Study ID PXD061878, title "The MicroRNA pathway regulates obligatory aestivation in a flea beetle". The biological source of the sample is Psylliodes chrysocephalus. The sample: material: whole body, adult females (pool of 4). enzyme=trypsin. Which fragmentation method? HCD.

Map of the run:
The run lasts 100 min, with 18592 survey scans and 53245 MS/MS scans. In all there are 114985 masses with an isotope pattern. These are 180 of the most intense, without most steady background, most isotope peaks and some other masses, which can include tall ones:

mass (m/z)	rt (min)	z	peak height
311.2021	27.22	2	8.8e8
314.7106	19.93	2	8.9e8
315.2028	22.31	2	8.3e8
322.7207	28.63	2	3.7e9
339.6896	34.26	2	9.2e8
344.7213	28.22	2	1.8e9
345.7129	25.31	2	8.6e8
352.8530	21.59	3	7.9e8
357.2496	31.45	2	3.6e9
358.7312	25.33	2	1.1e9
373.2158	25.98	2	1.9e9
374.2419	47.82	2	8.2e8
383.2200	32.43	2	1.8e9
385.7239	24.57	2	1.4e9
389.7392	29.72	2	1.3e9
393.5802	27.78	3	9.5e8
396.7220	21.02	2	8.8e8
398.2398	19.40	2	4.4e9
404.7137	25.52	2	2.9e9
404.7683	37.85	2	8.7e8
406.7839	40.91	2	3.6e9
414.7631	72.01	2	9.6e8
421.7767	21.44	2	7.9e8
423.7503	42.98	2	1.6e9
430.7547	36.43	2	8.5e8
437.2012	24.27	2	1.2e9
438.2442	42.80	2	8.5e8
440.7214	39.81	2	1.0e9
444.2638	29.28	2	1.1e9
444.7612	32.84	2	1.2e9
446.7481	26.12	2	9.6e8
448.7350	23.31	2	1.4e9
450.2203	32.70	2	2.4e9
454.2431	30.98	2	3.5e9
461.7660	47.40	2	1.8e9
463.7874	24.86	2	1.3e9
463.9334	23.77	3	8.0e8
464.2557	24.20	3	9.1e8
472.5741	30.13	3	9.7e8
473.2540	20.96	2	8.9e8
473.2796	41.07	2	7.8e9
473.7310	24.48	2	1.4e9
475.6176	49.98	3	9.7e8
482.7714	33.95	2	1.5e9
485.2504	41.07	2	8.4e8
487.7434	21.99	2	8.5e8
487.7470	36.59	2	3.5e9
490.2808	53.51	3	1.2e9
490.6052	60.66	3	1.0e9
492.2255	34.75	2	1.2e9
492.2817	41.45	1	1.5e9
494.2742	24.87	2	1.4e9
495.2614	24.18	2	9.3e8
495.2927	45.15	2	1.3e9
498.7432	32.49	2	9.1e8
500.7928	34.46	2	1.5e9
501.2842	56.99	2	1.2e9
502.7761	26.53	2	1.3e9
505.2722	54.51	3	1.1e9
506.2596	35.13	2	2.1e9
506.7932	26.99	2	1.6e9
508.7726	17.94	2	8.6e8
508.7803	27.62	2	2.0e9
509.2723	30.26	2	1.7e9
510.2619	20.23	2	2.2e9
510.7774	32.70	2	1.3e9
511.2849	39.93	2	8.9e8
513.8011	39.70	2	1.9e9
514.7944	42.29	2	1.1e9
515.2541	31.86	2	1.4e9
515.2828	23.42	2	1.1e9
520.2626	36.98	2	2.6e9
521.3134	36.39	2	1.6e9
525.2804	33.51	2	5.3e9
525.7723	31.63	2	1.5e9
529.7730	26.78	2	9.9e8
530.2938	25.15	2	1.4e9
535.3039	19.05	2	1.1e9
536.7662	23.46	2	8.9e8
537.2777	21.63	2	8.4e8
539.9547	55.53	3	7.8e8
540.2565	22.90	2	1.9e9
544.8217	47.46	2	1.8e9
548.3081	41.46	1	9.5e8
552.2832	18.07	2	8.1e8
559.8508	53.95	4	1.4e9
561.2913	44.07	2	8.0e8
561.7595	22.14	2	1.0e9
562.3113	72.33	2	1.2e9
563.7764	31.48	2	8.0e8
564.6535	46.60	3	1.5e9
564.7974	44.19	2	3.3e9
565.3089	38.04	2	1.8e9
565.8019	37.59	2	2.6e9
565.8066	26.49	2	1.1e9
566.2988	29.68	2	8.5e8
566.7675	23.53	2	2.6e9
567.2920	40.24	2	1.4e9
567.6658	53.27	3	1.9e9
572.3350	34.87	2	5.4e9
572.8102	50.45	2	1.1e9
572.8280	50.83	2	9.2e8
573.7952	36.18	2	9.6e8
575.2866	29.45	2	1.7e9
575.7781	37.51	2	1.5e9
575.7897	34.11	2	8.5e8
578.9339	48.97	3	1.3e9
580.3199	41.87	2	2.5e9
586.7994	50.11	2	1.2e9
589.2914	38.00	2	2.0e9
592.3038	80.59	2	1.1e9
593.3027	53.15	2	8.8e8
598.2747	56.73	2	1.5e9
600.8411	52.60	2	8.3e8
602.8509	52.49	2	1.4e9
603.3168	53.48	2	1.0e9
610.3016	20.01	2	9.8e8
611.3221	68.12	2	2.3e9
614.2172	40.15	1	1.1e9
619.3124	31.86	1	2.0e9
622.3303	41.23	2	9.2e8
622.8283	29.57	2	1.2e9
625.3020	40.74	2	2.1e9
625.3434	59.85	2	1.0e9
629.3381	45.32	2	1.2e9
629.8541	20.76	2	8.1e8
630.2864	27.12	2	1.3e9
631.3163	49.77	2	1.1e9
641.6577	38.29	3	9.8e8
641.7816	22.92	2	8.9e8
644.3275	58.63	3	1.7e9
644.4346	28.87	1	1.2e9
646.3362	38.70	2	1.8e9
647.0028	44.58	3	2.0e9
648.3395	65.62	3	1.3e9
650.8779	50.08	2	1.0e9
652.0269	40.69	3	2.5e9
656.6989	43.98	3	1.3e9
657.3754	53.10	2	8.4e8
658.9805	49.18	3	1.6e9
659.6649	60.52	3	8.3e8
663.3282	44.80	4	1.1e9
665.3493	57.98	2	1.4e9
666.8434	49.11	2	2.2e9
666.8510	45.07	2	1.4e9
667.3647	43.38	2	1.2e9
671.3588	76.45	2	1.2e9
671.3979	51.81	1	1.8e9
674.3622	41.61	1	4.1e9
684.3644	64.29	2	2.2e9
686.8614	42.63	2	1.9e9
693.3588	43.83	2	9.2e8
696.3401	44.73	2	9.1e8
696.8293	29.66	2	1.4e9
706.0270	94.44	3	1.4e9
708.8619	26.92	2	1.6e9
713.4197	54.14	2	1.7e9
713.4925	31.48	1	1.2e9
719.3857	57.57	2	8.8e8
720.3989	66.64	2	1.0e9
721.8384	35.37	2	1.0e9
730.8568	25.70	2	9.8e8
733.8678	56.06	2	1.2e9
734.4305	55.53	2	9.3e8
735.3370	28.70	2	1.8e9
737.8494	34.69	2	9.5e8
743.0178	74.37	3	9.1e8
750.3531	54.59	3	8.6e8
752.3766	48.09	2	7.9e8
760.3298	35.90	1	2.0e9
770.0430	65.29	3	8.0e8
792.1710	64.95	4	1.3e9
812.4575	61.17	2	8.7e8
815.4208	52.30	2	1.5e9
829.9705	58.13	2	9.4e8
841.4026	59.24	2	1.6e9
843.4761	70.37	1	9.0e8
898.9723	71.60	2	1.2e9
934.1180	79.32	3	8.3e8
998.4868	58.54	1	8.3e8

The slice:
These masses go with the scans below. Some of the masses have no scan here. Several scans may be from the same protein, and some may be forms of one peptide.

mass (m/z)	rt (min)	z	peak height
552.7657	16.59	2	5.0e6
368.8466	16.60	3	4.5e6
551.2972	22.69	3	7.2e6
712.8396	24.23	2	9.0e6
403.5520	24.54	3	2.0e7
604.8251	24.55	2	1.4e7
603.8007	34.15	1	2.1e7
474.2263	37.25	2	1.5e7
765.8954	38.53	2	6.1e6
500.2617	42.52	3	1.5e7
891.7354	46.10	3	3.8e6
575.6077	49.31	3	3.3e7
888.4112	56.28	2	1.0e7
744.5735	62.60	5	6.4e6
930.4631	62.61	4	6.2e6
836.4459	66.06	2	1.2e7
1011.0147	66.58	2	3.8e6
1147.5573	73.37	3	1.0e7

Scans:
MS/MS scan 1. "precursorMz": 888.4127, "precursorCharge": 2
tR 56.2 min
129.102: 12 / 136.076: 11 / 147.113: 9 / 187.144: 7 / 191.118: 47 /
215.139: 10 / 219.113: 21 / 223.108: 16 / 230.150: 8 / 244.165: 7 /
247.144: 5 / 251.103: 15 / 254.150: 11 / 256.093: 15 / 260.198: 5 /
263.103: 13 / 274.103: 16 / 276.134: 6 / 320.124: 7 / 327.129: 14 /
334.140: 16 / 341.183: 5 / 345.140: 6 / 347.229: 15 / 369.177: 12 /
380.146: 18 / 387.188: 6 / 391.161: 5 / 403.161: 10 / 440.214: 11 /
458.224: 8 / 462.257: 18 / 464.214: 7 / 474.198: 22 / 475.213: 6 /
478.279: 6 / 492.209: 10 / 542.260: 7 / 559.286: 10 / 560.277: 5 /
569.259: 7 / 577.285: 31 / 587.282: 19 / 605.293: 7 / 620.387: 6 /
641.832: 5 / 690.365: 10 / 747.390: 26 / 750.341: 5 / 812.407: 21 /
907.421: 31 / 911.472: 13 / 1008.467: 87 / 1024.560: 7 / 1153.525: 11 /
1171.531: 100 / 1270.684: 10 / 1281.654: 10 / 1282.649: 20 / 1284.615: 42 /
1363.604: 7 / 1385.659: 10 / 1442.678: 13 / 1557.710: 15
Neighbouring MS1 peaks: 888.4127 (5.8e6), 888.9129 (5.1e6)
Assignment: AFDGTLYTC(cam)GIDDSLK
Conf.: 0.99
Fragment assignments: 1171.531 y10, 1008.467 y9, 191.118 a2, 1284.615 y11, 907.421 y8, 577.285 y5, 747.390 y7, 474.198 b5-H2O, 219.113 b2, 587.282 b6-H2O, 462.257 y4, 274.103 int DGT, 334.140 b3, 347.229 y3, 1557.710 y14, 256.093 int DGT-H2O, 1442.678 y13, 263.103 int FD, 129.102 y1-H2O, 1153.525 y10-H2O, 136.076 imm Y, 492.209 b5, 215.139 int TL, 690.365 y6, 1385.659 y12, 147.113 y1, 320.124 int FDG, 187.144 int TL-CO, 464.214 a5, 605.293 b6, 387.188 int DGTL, 260.198 y2, 391.161 b4, 750.341 b7-H2O

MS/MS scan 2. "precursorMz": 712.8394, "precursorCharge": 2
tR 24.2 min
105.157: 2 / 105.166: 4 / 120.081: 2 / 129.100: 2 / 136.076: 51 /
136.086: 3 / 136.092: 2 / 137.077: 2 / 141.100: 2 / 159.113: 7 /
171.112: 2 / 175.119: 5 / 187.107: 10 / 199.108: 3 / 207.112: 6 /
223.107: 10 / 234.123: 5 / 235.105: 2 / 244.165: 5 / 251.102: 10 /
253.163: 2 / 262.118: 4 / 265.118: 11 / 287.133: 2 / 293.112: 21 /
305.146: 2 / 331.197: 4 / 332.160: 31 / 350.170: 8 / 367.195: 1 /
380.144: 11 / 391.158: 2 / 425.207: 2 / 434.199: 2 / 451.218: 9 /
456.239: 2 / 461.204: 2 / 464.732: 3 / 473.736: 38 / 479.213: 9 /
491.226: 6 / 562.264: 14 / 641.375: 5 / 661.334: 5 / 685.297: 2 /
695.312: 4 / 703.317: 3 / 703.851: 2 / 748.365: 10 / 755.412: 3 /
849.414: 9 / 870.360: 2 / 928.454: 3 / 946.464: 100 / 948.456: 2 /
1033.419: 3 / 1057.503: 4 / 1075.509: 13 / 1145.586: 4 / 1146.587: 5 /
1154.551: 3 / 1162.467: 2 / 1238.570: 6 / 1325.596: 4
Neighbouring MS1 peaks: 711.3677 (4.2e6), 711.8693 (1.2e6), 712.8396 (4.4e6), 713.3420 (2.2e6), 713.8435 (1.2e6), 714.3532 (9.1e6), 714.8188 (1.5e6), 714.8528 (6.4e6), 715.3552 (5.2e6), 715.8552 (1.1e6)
Assignment: VSYEPTSVAC(cam)SPK
Conf.: 0.99
Fragment assignments: 946.464 y9, 136.076 imm Y, 473.736 y9^2, 332.160 b3-H2O, 293.112 int YE, 562.264 y5, 1075.509 y10, 265.118 int YE-CO, 380.144 int SYE, 748.365 y7, 187.107 b2, 251.102 int SY, 223.107 int SY-CO, 451.218 a4, 479.213 b4, 849.414 y8, 350.170 b3, 159.113 a2, 1238.570 y11, 491.226 y4, 661.334 y6, 244.165 y2, 331.197 y3, 1057.503 y10-H2O, 1325.596 y12, 928.454 y9-H2O, 199.108 int PT, 464.732 y9-H2O^2, 461.204 b4-H2O, 171.112 int VA, 137.077 imm Y+i, 425.207 y8^2

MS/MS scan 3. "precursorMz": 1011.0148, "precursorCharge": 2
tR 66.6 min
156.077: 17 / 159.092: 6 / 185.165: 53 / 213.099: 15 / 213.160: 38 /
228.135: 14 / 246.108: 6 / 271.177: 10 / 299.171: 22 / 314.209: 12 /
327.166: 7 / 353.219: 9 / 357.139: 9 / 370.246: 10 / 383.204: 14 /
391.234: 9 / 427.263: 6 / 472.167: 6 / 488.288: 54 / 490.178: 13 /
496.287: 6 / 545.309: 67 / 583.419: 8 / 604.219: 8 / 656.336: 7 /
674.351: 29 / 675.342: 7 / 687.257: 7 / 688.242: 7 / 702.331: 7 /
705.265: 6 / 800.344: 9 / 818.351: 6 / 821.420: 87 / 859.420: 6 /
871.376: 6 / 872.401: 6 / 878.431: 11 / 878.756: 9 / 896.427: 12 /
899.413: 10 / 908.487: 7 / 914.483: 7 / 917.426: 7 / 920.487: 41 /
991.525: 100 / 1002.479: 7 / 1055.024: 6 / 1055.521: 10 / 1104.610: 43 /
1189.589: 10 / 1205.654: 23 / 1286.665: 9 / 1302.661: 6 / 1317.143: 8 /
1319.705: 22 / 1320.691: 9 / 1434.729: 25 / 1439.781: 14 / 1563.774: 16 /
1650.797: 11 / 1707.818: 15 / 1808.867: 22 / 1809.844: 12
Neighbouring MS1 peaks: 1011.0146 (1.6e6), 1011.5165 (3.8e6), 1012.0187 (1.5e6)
Assignment: VITGSEDNTIAVFEGPPFK
Conf.: 0.99
Fragment assignments: 991.525 y9, 821.420 y7, 545.309 y5, 488.288 y4, 185.165 a2, 1104.610 y10, 920.487 y8, 213.160 b2, 674.351 y6, 1434.729 y13, 1205.654 y11, 1319.705 y12, 1808.867 y17, 1563.774 y14, 1707.818 y16, 896.427 y17-NH3^2, 314.209 b3, 1650.797 y15, 899.413 b9-H2O, 391.234 y3, 353.219 b4-H2O, 917.426 b9, 702.331 b7, 656.336 y6-H2O, 246.108 int TGS

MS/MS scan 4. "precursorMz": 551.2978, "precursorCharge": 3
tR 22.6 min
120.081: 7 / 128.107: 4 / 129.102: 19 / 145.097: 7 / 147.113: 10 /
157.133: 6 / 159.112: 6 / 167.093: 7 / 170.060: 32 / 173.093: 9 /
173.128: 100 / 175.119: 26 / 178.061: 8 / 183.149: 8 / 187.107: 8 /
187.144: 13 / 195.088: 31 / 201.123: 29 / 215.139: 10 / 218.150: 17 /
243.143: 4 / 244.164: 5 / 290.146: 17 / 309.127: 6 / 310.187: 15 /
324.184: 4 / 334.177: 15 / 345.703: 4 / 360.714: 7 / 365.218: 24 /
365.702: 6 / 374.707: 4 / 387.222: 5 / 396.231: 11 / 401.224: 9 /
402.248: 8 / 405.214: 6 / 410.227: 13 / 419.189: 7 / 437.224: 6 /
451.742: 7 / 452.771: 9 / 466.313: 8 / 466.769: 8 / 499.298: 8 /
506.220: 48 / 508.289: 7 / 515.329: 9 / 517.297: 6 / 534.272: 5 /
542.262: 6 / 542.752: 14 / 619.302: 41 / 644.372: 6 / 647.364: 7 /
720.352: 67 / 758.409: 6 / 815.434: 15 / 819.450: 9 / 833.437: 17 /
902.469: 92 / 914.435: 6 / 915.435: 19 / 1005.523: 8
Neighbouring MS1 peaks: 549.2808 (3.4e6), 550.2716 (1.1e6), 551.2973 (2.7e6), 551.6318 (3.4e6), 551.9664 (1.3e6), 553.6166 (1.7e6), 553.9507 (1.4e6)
Assignment: GHNKPITALTLSEDR
Conf.: 0.99
Fragment assignments: 720.352 y6, 506.220 y4, 619.302 y5, 195.088 b2, 175.119 y1, 290.146 y2, 833.437 y7, 815.434 y7-H2O, 410.227 b8^2, 819.450 b8, 401.224 b8-H2O^2, 466.769 b9^2, 1005.523 y9, 167.093 a2, 647.364 b6, 419.189 y3, 508.289 b10-H2O^2, 309.127 b3, 517.297 b10^2, 437.224 b4, 365.702 b7-H2O^2, 534.272 b5, 387.222 int TALT, 374.707 b7^2, 324.184 b6^2

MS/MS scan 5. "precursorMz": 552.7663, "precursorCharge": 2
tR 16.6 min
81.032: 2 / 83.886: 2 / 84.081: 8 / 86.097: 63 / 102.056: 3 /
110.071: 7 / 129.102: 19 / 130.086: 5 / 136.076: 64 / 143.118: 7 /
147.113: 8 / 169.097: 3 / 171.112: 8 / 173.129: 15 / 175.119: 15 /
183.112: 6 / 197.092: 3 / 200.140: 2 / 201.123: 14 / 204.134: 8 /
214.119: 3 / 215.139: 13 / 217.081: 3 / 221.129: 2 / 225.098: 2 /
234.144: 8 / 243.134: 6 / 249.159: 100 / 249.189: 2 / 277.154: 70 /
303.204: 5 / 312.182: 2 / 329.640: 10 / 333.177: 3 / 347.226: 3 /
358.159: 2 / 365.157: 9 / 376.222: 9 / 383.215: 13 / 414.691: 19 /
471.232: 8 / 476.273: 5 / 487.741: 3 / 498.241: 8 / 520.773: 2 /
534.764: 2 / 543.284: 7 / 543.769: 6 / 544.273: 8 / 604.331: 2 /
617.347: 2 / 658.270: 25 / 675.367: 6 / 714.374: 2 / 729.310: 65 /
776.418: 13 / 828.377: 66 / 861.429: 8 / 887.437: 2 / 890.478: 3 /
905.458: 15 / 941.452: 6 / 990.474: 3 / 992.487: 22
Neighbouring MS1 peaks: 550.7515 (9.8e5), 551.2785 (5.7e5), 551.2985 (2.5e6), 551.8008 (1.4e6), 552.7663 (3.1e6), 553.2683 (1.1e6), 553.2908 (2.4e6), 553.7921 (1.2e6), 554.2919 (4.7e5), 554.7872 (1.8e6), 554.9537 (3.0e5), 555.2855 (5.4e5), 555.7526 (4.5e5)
Assignment: YLVAC(cam)DAHR
Conf.: 0.99
Fragment assignments: 249.159 a2, 277.154 b2, 828.377 y7, 729.310 y6, 136.076 imm Y, 86.097 imm L/I, 658.270 y5, 414.691 y7^2, 175.119 y1, 383.215 y3, 329.640 y5^2, 365.157 y6^2, 376.222 b3, 498.241 y4, 171.112 int VA, 471.232 y8^2, 110.071 imm H, 143.118 int VA-CO, 941.452 y8, 312.182 y2
Apparently also in the isolation window: ISETAQEISK (2+, m/z 553.29): 147.113 y1, 201.123 b2, 234.144 y2, 347.226 y3, 476.273 y4, 604.331 y5, 675.367 y6, 776.418 y7, 905.458 y8, 992.487 y9

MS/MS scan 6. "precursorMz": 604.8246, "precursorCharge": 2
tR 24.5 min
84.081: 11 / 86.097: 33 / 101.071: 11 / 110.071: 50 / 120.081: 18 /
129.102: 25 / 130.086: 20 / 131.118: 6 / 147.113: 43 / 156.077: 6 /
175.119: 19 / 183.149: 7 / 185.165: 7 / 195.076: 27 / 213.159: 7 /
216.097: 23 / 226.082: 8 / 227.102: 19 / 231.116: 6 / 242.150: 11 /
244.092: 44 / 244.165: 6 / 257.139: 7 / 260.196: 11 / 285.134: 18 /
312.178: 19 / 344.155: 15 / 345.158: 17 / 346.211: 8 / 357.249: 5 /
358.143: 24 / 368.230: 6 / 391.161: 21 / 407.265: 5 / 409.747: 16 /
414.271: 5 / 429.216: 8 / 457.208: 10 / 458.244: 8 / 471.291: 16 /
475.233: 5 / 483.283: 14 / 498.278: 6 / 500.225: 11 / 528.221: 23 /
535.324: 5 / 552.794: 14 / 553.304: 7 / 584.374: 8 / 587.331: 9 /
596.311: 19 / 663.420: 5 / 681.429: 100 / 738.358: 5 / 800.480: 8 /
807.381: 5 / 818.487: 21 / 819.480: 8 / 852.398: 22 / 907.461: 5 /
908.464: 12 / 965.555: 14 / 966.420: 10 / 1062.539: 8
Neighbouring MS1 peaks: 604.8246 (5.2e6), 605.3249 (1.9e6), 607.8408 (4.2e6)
Assignment: NEFHPIGGPIK
Conf.: 0.99
Fragment assignments: 681.429 y7, 110.071 imm H, 244.092 b2, 147.113 y1, 86.097 imm L/I, 129.102 y1-H2O, 528.221 b4, 216.097 a2, 852.398 b8, 818.487 y8, 391.161 b3, 130.086 y1-NH3, 596.311 p-NH3^2, 285.134 int FH, 120.081 imm F, 409.747 y8^2, 471.291 y5, 483.283 y9^2, 965.555 y9, 500.225 a4, 84.081 imm K-NH3, 260.196 y2, 226.082 b2-H2O, 1062.539 b10, 584.374 y6, 257.139 int FH-CO, 738.358 b6, 475.233 b9^2, 357.249 y3, 535.324 int PIGGPI, 414.271 y4

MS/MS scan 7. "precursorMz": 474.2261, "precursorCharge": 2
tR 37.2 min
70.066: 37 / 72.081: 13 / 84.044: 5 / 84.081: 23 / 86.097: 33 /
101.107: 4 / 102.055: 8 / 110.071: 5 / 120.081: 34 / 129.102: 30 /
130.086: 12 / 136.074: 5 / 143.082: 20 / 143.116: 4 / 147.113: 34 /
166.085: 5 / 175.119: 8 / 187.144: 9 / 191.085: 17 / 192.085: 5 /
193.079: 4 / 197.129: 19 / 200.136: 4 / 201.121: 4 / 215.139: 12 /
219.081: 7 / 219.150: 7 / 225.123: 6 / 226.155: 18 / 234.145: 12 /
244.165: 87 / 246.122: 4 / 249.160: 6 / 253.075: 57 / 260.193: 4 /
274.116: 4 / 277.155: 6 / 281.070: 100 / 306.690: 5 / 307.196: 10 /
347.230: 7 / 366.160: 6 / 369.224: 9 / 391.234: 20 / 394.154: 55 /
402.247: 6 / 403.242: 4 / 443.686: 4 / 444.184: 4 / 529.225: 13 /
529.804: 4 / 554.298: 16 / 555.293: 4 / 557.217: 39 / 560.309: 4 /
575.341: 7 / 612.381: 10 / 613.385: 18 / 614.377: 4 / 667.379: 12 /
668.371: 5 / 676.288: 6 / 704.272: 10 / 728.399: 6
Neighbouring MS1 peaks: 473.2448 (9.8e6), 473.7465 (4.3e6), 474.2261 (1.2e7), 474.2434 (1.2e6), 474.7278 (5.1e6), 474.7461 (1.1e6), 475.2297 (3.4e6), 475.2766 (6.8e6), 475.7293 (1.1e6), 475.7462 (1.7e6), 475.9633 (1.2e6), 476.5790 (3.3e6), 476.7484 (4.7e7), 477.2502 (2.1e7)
Assignment: C(pyrocam)HLYFPK
Conf.: 0.75
Fragment assignments: 281.070 b2, 244.165 y2, 253.075 a2, 394.154 b3, 557.217 b4, 70.066 imm P, 147.113 y1, 120.081 imm F, 86.097 imm L/I, 129.102 y1-H2O, 84.081 imm K-NH3, 391.234 y3, 226.155 y2-H2O, 554.298 y4, 529.225 a4, 667.379 y5, 130.086 y1-NH3, 366.160 a3, 277.155 int LY, 249.160 int LY-CO, 136.074 imm Y, 110.071 imm H, 101.107 imm K

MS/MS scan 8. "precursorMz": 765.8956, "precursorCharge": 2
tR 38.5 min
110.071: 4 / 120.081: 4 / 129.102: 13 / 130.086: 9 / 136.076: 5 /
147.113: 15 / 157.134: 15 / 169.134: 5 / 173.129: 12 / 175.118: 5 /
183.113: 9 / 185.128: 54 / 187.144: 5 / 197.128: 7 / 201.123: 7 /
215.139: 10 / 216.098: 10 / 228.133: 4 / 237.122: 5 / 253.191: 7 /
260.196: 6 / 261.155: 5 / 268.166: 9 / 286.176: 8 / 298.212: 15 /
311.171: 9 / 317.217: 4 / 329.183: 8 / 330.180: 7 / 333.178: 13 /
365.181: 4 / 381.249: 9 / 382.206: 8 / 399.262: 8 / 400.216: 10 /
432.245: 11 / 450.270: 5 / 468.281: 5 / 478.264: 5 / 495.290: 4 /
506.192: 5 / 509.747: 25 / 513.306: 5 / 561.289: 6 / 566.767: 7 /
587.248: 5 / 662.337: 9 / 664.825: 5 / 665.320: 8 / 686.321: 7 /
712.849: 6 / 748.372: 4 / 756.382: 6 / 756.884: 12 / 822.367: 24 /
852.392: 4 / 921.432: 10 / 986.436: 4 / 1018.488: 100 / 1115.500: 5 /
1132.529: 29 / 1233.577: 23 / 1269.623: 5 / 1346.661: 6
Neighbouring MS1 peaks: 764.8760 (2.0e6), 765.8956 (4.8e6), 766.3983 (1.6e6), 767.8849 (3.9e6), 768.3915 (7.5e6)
Assignment: IALTNPVC(cam)TEVGEK
Conf.: 0.99
Fragment assignments: 1018.488 y9, 185.128 b2, 1132.529 y10, 509.747 y9^2, 822.367 y7, 1233.577 y11, 298.212 b3, 157.134 a2, 147.113 y1, 129.102 y1-H2O, 333.178 y3, 756.884 p-H2O^2, 432.245 y4, 400.216 int ALTN, 921.432 y8, 216.098 int TN, 215.139 int LT, 130.086 y1-NH3, 268.166 int ALT-H2O, 662.337 y6, 311.171 int NPV, 381.249 b4-H2O, 399.262 b4, 665.320 y12-NH3^2, 329.183 int LTN, 286.176 int ALT, 566.767 y10^2, 686.321 int PVC(cam)TEV, 197.128 int PV, 1346.661 y12, 561.289 y5, 664.825 y12-H2O^2, 513.306 b5, 169.134 int PV-CO, 1115.500 y10-NH3, 587.248 int PVC(cam)TE, 187.144 int LT-CO, 495.290 b5-H2O

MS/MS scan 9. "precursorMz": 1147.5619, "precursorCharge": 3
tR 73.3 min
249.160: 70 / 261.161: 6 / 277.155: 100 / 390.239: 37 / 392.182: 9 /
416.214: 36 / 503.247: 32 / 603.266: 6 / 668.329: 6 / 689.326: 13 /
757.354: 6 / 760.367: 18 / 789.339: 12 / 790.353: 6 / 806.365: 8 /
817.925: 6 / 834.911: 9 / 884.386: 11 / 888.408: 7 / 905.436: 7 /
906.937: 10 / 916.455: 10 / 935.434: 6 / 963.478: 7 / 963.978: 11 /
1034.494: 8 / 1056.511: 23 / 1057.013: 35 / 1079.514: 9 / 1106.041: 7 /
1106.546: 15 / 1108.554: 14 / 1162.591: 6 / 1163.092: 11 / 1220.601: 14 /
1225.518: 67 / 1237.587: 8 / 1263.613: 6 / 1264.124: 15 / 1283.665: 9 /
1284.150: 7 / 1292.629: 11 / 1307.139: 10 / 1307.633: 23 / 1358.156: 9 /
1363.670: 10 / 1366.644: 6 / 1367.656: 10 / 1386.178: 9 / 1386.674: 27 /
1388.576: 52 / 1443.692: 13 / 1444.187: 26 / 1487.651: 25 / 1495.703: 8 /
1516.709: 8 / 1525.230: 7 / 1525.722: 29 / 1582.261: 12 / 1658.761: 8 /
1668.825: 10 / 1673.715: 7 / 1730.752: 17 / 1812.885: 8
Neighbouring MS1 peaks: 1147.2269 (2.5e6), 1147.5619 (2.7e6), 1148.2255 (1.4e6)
Assignment: IYLYDGTSSDLVGEIGSPAHAGGVYGVAWSPDGK isolated at M+2
Conf.: 0.99
Fragment assignments: 277.155 b2, 249.160 a2, 390.239 b3, 416.214 y4, 1057.013 y22^2+i, 503.247 y5, 1525.722 y31^2+i, 1386.674 y29^2+i, 1444.187 y30^2+i, 1307.633 y27^2+i, 1056.511 y22^2, 760.367 y7, 1264.124 y26^2+i, 1106.546 y23^2+i, 689.326 y6, 1443.692 y30^2, 1163.092 y24^2+i, 963.978 y20^2+i, 1292.629 y13, 1668.825 y17, 906.937 y19^2, 916.455 y9, 1307.139 y27^2, 1367.656 b13-H2O+i, 1363.670 y14, 392.182 int LYD, 1079.514 y10, 1386.178 y29^2, 834.911 y17^2, 1516.709 y31-NH3^2, 1812.885 y19, 1495.703 b14-H2O, 963.478 y20^2, 1106.041 y23^2, 1525.230 y31^2, 1162.591 y24^2, 668.329 b5, 1366.644 b13-H2O, 1263.613 y26^2

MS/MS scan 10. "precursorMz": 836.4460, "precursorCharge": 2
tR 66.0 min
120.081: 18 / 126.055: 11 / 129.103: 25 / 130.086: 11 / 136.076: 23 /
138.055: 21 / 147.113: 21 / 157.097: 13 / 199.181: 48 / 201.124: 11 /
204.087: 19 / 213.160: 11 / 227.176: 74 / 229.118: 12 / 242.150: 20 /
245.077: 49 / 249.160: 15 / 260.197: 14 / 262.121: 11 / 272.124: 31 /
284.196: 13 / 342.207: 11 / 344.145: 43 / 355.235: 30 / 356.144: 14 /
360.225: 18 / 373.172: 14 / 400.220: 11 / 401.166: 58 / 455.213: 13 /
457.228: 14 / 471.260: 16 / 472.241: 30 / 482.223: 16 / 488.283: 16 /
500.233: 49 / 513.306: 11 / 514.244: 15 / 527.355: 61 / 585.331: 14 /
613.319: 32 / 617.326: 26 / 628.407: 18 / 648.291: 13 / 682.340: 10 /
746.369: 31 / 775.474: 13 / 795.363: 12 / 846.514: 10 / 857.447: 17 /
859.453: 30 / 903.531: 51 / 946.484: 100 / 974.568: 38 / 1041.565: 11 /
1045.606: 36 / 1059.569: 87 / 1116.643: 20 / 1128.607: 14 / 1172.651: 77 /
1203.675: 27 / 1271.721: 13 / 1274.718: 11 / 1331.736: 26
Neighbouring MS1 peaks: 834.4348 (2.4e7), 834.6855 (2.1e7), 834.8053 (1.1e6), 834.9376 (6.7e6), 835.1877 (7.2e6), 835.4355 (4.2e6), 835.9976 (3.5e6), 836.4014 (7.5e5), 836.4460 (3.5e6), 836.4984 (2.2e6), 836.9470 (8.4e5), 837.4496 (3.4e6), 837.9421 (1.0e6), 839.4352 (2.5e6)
Assignment: GVDEVIISLEEQNVK
Conf.: 0.99
Fragment assignments: 946.484 y8, 1059.569 y9, 1172.651 y10, 227.176 int II, 401.166 b4, 245.077 int DE, 500.233 b5, 199.181 int II-CO, 344.145 int VDE, 613.319 b6, 272.124 b3, 746.369 y6, 859.453 y7, 472.241 a5, 617.326 y5, 129.103 a2, 147.113 y1, 360.225 y3, 488.283 y4, 471.260 y4-NH3, 482.223 b5-H2O, 373.172 a4, 457.228 int DEVI, 1271.721 y11, 157.097 b2, 229.118 int EV, 130.086 y1-NH3, 201.124 int IS, 213.160 int VI, 1041.565 y9-H2O

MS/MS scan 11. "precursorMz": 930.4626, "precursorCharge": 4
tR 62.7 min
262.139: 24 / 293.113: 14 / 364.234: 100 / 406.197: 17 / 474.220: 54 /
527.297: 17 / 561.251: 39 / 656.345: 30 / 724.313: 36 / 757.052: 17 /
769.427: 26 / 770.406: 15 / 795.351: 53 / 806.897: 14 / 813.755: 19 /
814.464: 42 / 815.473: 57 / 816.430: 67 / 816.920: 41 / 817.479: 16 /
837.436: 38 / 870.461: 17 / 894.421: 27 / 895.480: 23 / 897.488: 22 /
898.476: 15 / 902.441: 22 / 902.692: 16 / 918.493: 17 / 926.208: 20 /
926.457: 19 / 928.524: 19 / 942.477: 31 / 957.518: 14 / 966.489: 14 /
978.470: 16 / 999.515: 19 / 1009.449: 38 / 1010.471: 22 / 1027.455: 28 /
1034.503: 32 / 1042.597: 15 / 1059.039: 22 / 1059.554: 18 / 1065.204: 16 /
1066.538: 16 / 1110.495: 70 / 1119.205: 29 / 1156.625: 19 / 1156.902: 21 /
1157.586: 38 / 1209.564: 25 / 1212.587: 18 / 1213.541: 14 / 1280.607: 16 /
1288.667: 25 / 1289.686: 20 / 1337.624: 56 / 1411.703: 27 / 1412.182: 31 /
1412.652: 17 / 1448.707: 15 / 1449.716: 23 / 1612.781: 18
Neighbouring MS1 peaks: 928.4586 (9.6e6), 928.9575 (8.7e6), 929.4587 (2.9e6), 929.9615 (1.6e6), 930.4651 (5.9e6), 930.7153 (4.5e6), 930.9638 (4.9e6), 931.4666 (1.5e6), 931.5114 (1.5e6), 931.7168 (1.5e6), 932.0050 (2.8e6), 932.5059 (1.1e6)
Assignment: LHIYELQGNDLNQIHELTHLGAVTDVAYSPDDK
Conf.: 0.99
Fragment assignments: 364.234 b3, 1110.495 y10, 1337.624 y13, 474.220 y4, 795.351 y7, 561.251 y5, 1009.449 y9, 837.436 b22^3, 724.313 y6, 1034.503 y19^2, 942.477 b25^3, 656.345 b5, 1119.205 y30^3, 1411.703 y26^2, 894.421 y8, 769.427 b6, 1209.564 y11, 262.139 y2, 897.488 b7, 1156.902 y31^3, 926.208 p-NH3^4, 926.457 p-NH3^4+i, 813.755 b21^3, 870.461 b23^3, 406.197 int IYE, 757.052 b19^3, 527.297 b4, 1066.538 b18^2, 1280.607 y12, 293.113 int YE

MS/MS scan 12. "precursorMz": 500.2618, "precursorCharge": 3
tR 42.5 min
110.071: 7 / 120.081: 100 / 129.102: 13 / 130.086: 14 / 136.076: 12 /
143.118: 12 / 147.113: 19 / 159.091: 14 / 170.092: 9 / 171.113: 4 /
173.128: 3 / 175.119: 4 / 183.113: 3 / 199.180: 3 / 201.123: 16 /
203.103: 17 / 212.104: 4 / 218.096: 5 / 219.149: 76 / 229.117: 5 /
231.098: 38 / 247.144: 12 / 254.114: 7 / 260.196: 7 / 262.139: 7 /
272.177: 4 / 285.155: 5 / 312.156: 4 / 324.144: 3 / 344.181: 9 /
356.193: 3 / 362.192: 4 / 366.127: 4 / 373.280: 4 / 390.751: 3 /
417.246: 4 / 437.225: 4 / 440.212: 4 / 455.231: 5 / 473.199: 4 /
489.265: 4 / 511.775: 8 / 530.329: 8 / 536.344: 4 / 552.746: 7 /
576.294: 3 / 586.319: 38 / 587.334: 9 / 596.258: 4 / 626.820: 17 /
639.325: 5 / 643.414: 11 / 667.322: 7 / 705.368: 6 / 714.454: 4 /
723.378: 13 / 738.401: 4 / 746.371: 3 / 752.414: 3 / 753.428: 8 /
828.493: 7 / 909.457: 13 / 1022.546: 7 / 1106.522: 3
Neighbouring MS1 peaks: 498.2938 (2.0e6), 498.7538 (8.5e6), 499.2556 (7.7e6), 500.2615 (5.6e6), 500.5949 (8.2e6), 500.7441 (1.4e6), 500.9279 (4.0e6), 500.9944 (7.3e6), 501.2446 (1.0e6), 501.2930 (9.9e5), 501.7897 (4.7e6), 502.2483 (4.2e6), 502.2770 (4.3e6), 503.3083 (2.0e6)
Assignment: FVTEIWHPNIDK
Conf.: 0.99
Fragment assignments: 120.081 imm F, 219.149 a2, 231.098 int TE, 586.319 y5, 147.113 y1, 626.820 y10^2, 203.103 int TE-CO, 201.123 int VT, 130.086 y1-NH3, 159.091 imm W, 909.457 y7, 129.102 y1-H2O, 723.378 y6, 247.144 b2, 344.181 int TEI, 511.775 y8^2, 262.139 y2, 110.071 imm H, 1022.546 y8, 705.368 y6-H2O, 229.117 int ID, 455.231 y7^2, 440.212 int PNID, 212.104 int PN, 362.192 y6^2, 489.265 y4, 183.113 int VT-H2O, 324.144 int WH, 173.128 int VT-CO, 576.294 y9^2
Apparently also in the isolation window: GINAILLER (2+, m/z 499.80): 171.113 b2, 175.119 y1, 285.155 b3, 356.193 b4, 417.246 y3, 530.329 y4, 643.414 y5, 714.454 y6, 828.493 y7

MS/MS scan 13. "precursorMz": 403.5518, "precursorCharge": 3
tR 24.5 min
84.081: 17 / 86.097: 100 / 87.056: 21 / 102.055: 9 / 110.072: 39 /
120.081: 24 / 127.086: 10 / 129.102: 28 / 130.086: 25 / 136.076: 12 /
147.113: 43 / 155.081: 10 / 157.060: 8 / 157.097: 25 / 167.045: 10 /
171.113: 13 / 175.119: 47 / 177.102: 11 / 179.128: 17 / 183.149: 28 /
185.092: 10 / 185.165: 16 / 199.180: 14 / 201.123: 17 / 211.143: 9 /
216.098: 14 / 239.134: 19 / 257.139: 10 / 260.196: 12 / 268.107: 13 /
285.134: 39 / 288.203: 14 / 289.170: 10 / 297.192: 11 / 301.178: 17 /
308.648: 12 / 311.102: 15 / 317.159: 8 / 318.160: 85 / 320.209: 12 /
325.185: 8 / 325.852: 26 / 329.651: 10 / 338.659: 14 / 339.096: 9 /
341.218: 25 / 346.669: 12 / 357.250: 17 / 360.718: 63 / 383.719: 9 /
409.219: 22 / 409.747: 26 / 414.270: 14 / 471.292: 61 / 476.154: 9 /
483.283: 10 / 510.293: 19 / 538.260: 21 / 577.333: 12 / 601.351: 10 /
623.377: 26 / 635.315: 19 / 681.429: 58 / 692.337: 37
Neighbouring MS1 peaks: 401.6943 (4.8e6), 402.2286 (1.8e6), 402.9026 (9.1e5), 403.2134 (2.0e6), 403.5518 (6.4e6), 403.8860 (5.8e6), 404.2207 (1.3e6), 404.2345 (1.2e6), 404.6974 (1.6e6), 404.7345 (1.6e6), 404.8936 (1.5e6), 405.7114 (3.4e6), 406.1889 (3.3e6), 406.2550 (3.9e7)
Same neutral mass as scan 6, in a different charge state and at about the same time. Shared peaks include that scan's y1, y2, y3, y4, y5, y7, y8^2 and y9^2.
Assignment: NEFHPIGGPIK
Conf.: 0.99
Fragment assignments: 86.097 imm L/I, 471.292 y5, 681.429 y7, 147.113 y1, 110.072 imm H, 129.102 y1-H2O, 409.747 y8^2, 130.086 y1-NH3, 341.218 y7^2, 120.081 imm F, 87.056 a1, 357.250 y3, 179.128 y3^2, 84.081 imm K-NH3, 414.270 y4, 216.098 a2, 260.196 y2, 483.283 y9^2, 102.055 imm E, 325.185 int PIGG

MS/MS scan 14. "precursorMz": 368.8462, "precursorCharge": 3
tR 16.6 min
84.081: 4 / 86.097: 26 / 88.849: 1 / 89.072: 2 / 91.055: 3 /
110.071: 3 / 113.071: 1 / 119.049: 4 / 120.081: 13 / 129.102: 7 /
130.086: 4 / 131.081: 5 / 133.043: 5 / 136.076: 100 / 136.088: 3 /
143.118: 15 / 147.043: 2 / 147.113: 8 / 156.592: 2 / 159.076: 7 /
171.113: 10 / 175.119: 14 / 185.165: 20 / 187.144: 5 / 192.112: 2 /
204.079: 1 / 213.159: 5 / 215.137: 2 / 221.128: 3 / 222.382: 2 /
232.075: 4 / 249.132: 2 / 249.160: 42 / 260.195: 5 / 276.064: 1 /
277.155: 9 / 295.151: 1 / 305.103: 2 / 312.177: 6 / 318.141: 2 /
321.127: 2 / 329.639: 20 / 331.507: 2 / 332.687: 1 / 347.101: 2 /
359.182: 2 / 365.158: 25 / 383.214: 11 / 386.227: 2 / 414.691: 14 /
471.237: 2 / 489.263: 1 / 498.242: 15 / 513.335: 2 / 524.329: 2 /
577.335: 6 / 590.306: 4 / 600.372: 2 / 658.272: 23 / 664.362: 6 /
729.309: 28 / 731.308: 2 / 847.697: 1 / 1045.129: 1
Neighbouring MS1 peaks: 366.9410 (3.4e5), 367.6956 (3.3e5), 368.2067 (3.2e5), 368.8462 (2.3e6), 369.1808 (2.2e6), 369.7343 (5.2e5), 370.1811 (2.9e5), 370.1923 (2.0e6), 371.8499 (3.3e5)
Same neutral mass as scan 5, in a different charge state and at about the same time. The peaks in common include scan 5's y3, y4, y5, y5^2, y6, y6^2, y7^2 and y8^2.
Assignment: YLVAC(cam)DAHR
Conf.: 0.99
Fragment assignments: 136.076 imm Y, 249.160 a2, 729.309 y6, 86.097 imm L/I, 365.158 y6^2, 658.272 y5, 185.165 int LV-CO, 329.639 y5^2, 143.118 int VA-CO, 498.242 y4, 414.691 y7^2, 175.119 y1, 383.214 y3, 171.113 int VA, 277.155 b2, 312.177 y2, 133.043 imm C(cam), 213.159 int LV, 232.075 int AC(cam), 110.071 imm H, 321.127 y5-NH3^2, 156.592 y2^2, 192.112 y3^2, 471.237 y8^2, 347.101 int AC(cam)D, 295.151 y2-NH3, 276.064 int C(cam)D, 204.079 int AC(cam)-CO

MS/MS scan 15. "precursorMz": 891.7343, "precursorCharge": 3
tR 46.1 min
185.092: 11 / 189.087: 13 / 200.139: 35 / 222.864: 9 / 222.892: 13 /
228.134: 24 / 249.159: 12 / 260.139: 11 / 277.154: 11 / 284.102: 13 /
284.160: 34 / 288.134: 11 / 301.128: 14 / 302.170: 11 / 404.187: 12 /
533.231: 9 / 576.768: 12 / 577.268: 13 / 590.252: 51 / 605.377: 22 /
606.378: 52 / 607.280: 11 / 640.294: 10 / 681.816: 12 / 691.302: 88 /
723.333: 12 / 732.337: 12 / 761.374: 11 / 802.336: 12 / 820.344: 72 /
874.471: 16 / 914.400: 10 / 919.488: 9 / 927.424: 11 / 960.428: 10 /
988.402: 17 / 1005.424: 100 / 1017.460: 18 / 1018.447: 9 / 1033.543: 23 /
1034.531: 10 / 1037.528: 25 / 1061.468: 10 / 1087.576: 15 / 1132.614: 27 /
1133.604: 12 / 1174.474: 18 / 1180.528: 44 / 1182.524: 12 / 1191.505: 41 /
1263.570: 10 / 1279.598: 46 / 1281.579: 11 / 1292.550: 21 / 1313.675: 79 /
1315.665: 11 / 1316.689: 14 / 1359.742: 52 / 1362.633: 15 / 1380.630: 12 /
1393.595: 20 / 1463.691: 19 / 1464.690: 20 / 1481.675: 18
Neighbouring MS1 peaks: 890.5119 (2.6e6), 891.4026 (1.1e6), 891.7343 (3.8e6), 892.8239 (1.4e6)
Assignment: TSIFTASHDGYVTTWNAETGENDR isolated at M+1
Conf.: 0.99
Fragment assignments: 1005.424 y9, 691.302 y6, 820.344 y7, 590.252 y5, 1279.598 b12, 1180.528 b11, 1191.505 y10, 284.160 b3-H2O, 1292.550 y11, 1464.690 b14-H2O+i, 1393.595 y12, 1463.691 b14-H2O, 1017.460 b10, 1174.474 y10-NH3, 1481.675 b14, 988.402 y9-NH3, 1362.633 b13-H2O, 301.128 int WN, 189.087 b2, 1380.630 b13, 732.337 b14-H2O^2, 802.336 y7-H2O, 404.187 y3, 681.816 b13-H2O^2, 260.139 int TW-CO, 288.134 int TW, 302.170 b3, 914.400 y16^2, 960.428 b9, 640.294 b12^2, 1061.468 b20-H2O^2, 533.231 y4

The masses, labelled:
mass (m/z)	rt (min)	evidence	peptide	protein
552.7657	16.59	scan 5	YLVAC(cam)DAHR	Actin-interacting protein 1 (A0A9P0GHV1)
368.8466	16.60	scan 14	YLVAC(cam)DAHR	Actin-interacting protein 1 (A0A9P0GHV1)
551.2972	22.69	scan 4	GHNKPITALTLSEDR	Actin-interacting protein 1 (A0A9P0GHV1)
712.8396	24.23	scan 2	VSYEPTSVAC(cam)SPK	Actin-interacting protein 1 (A0A9P0GHV1)
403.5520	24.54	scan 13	NEFHPIGGPIK	Actin-interacting protein 1 (A0A9P0GHV1)
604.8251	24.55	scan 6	NEFHPIGGPIK	Actin-interacting protein 1 (A0A9P0GHV1)
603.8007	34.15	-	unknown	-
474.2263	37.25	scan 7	C(pyrocam)HLYFPK (uncertain)	E2 ubiquitin-conjugating enzyme (A0A9P0GG10), if the peptide is right
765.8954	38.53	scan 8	IALTNPVC(cam)TEVGEK	protein-synthesizing GTPase (A0A9P0GA73)
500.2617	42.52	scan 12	FVTEIWHPNIDK	E2 ubiquitin-conjugating enzyme (A0A9P0GG10)
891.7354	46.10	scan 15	TSIFTASHDGYVTTWNAETGENDR isolated at M+1	Actin-interacting protein 1 (A0A9P0GHV1)
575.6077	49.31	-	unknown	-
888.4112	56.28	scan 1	AFDGTLYTC(cam)GIDDSLK	Actin-interacting protein 1 (A0A9P0GHV1)
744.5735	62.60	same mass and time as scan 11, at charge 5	LHIYELQGNDLNQIHELTHLGAVTDVAYSPDDK	Actin-interacting protein 1 (A0A9P0GHV1)
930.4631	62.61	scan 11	LHIYELQGNDLNQIHELTHLGAVTDVAYSPDDK	Actin-interacting protein 1 (A0A9P0GHV1)
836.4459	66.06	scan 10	GVDEVIISLEEQNVK	Copper transport protein ATOX1 (A0A9P0G3G7)
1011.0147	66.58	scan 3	VITGSEDNTIAVFEGPPFK	Actin-interacting protein 1 (A0A9P0GHV1)
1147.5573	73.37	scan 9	IYLYDGTSSDLVGEIGSPAHAGGVYGVAWSPDGK isolated at M+2	Actin-interacting protein 1 (A0A9P0GHV1)

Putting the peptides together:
- Scans 1, 2, 3, 4, 5, 6, 9, 11, 13, 14 and 15: 9 peptides of Actin-interacting protein 1 (PSYICH_LOCUS10029, A0A9P0GHV1). These scans cover residues 96-106, 162-180, 213-246, 317-355, 370-385, 439-451 and 464-505 of its 602 residues.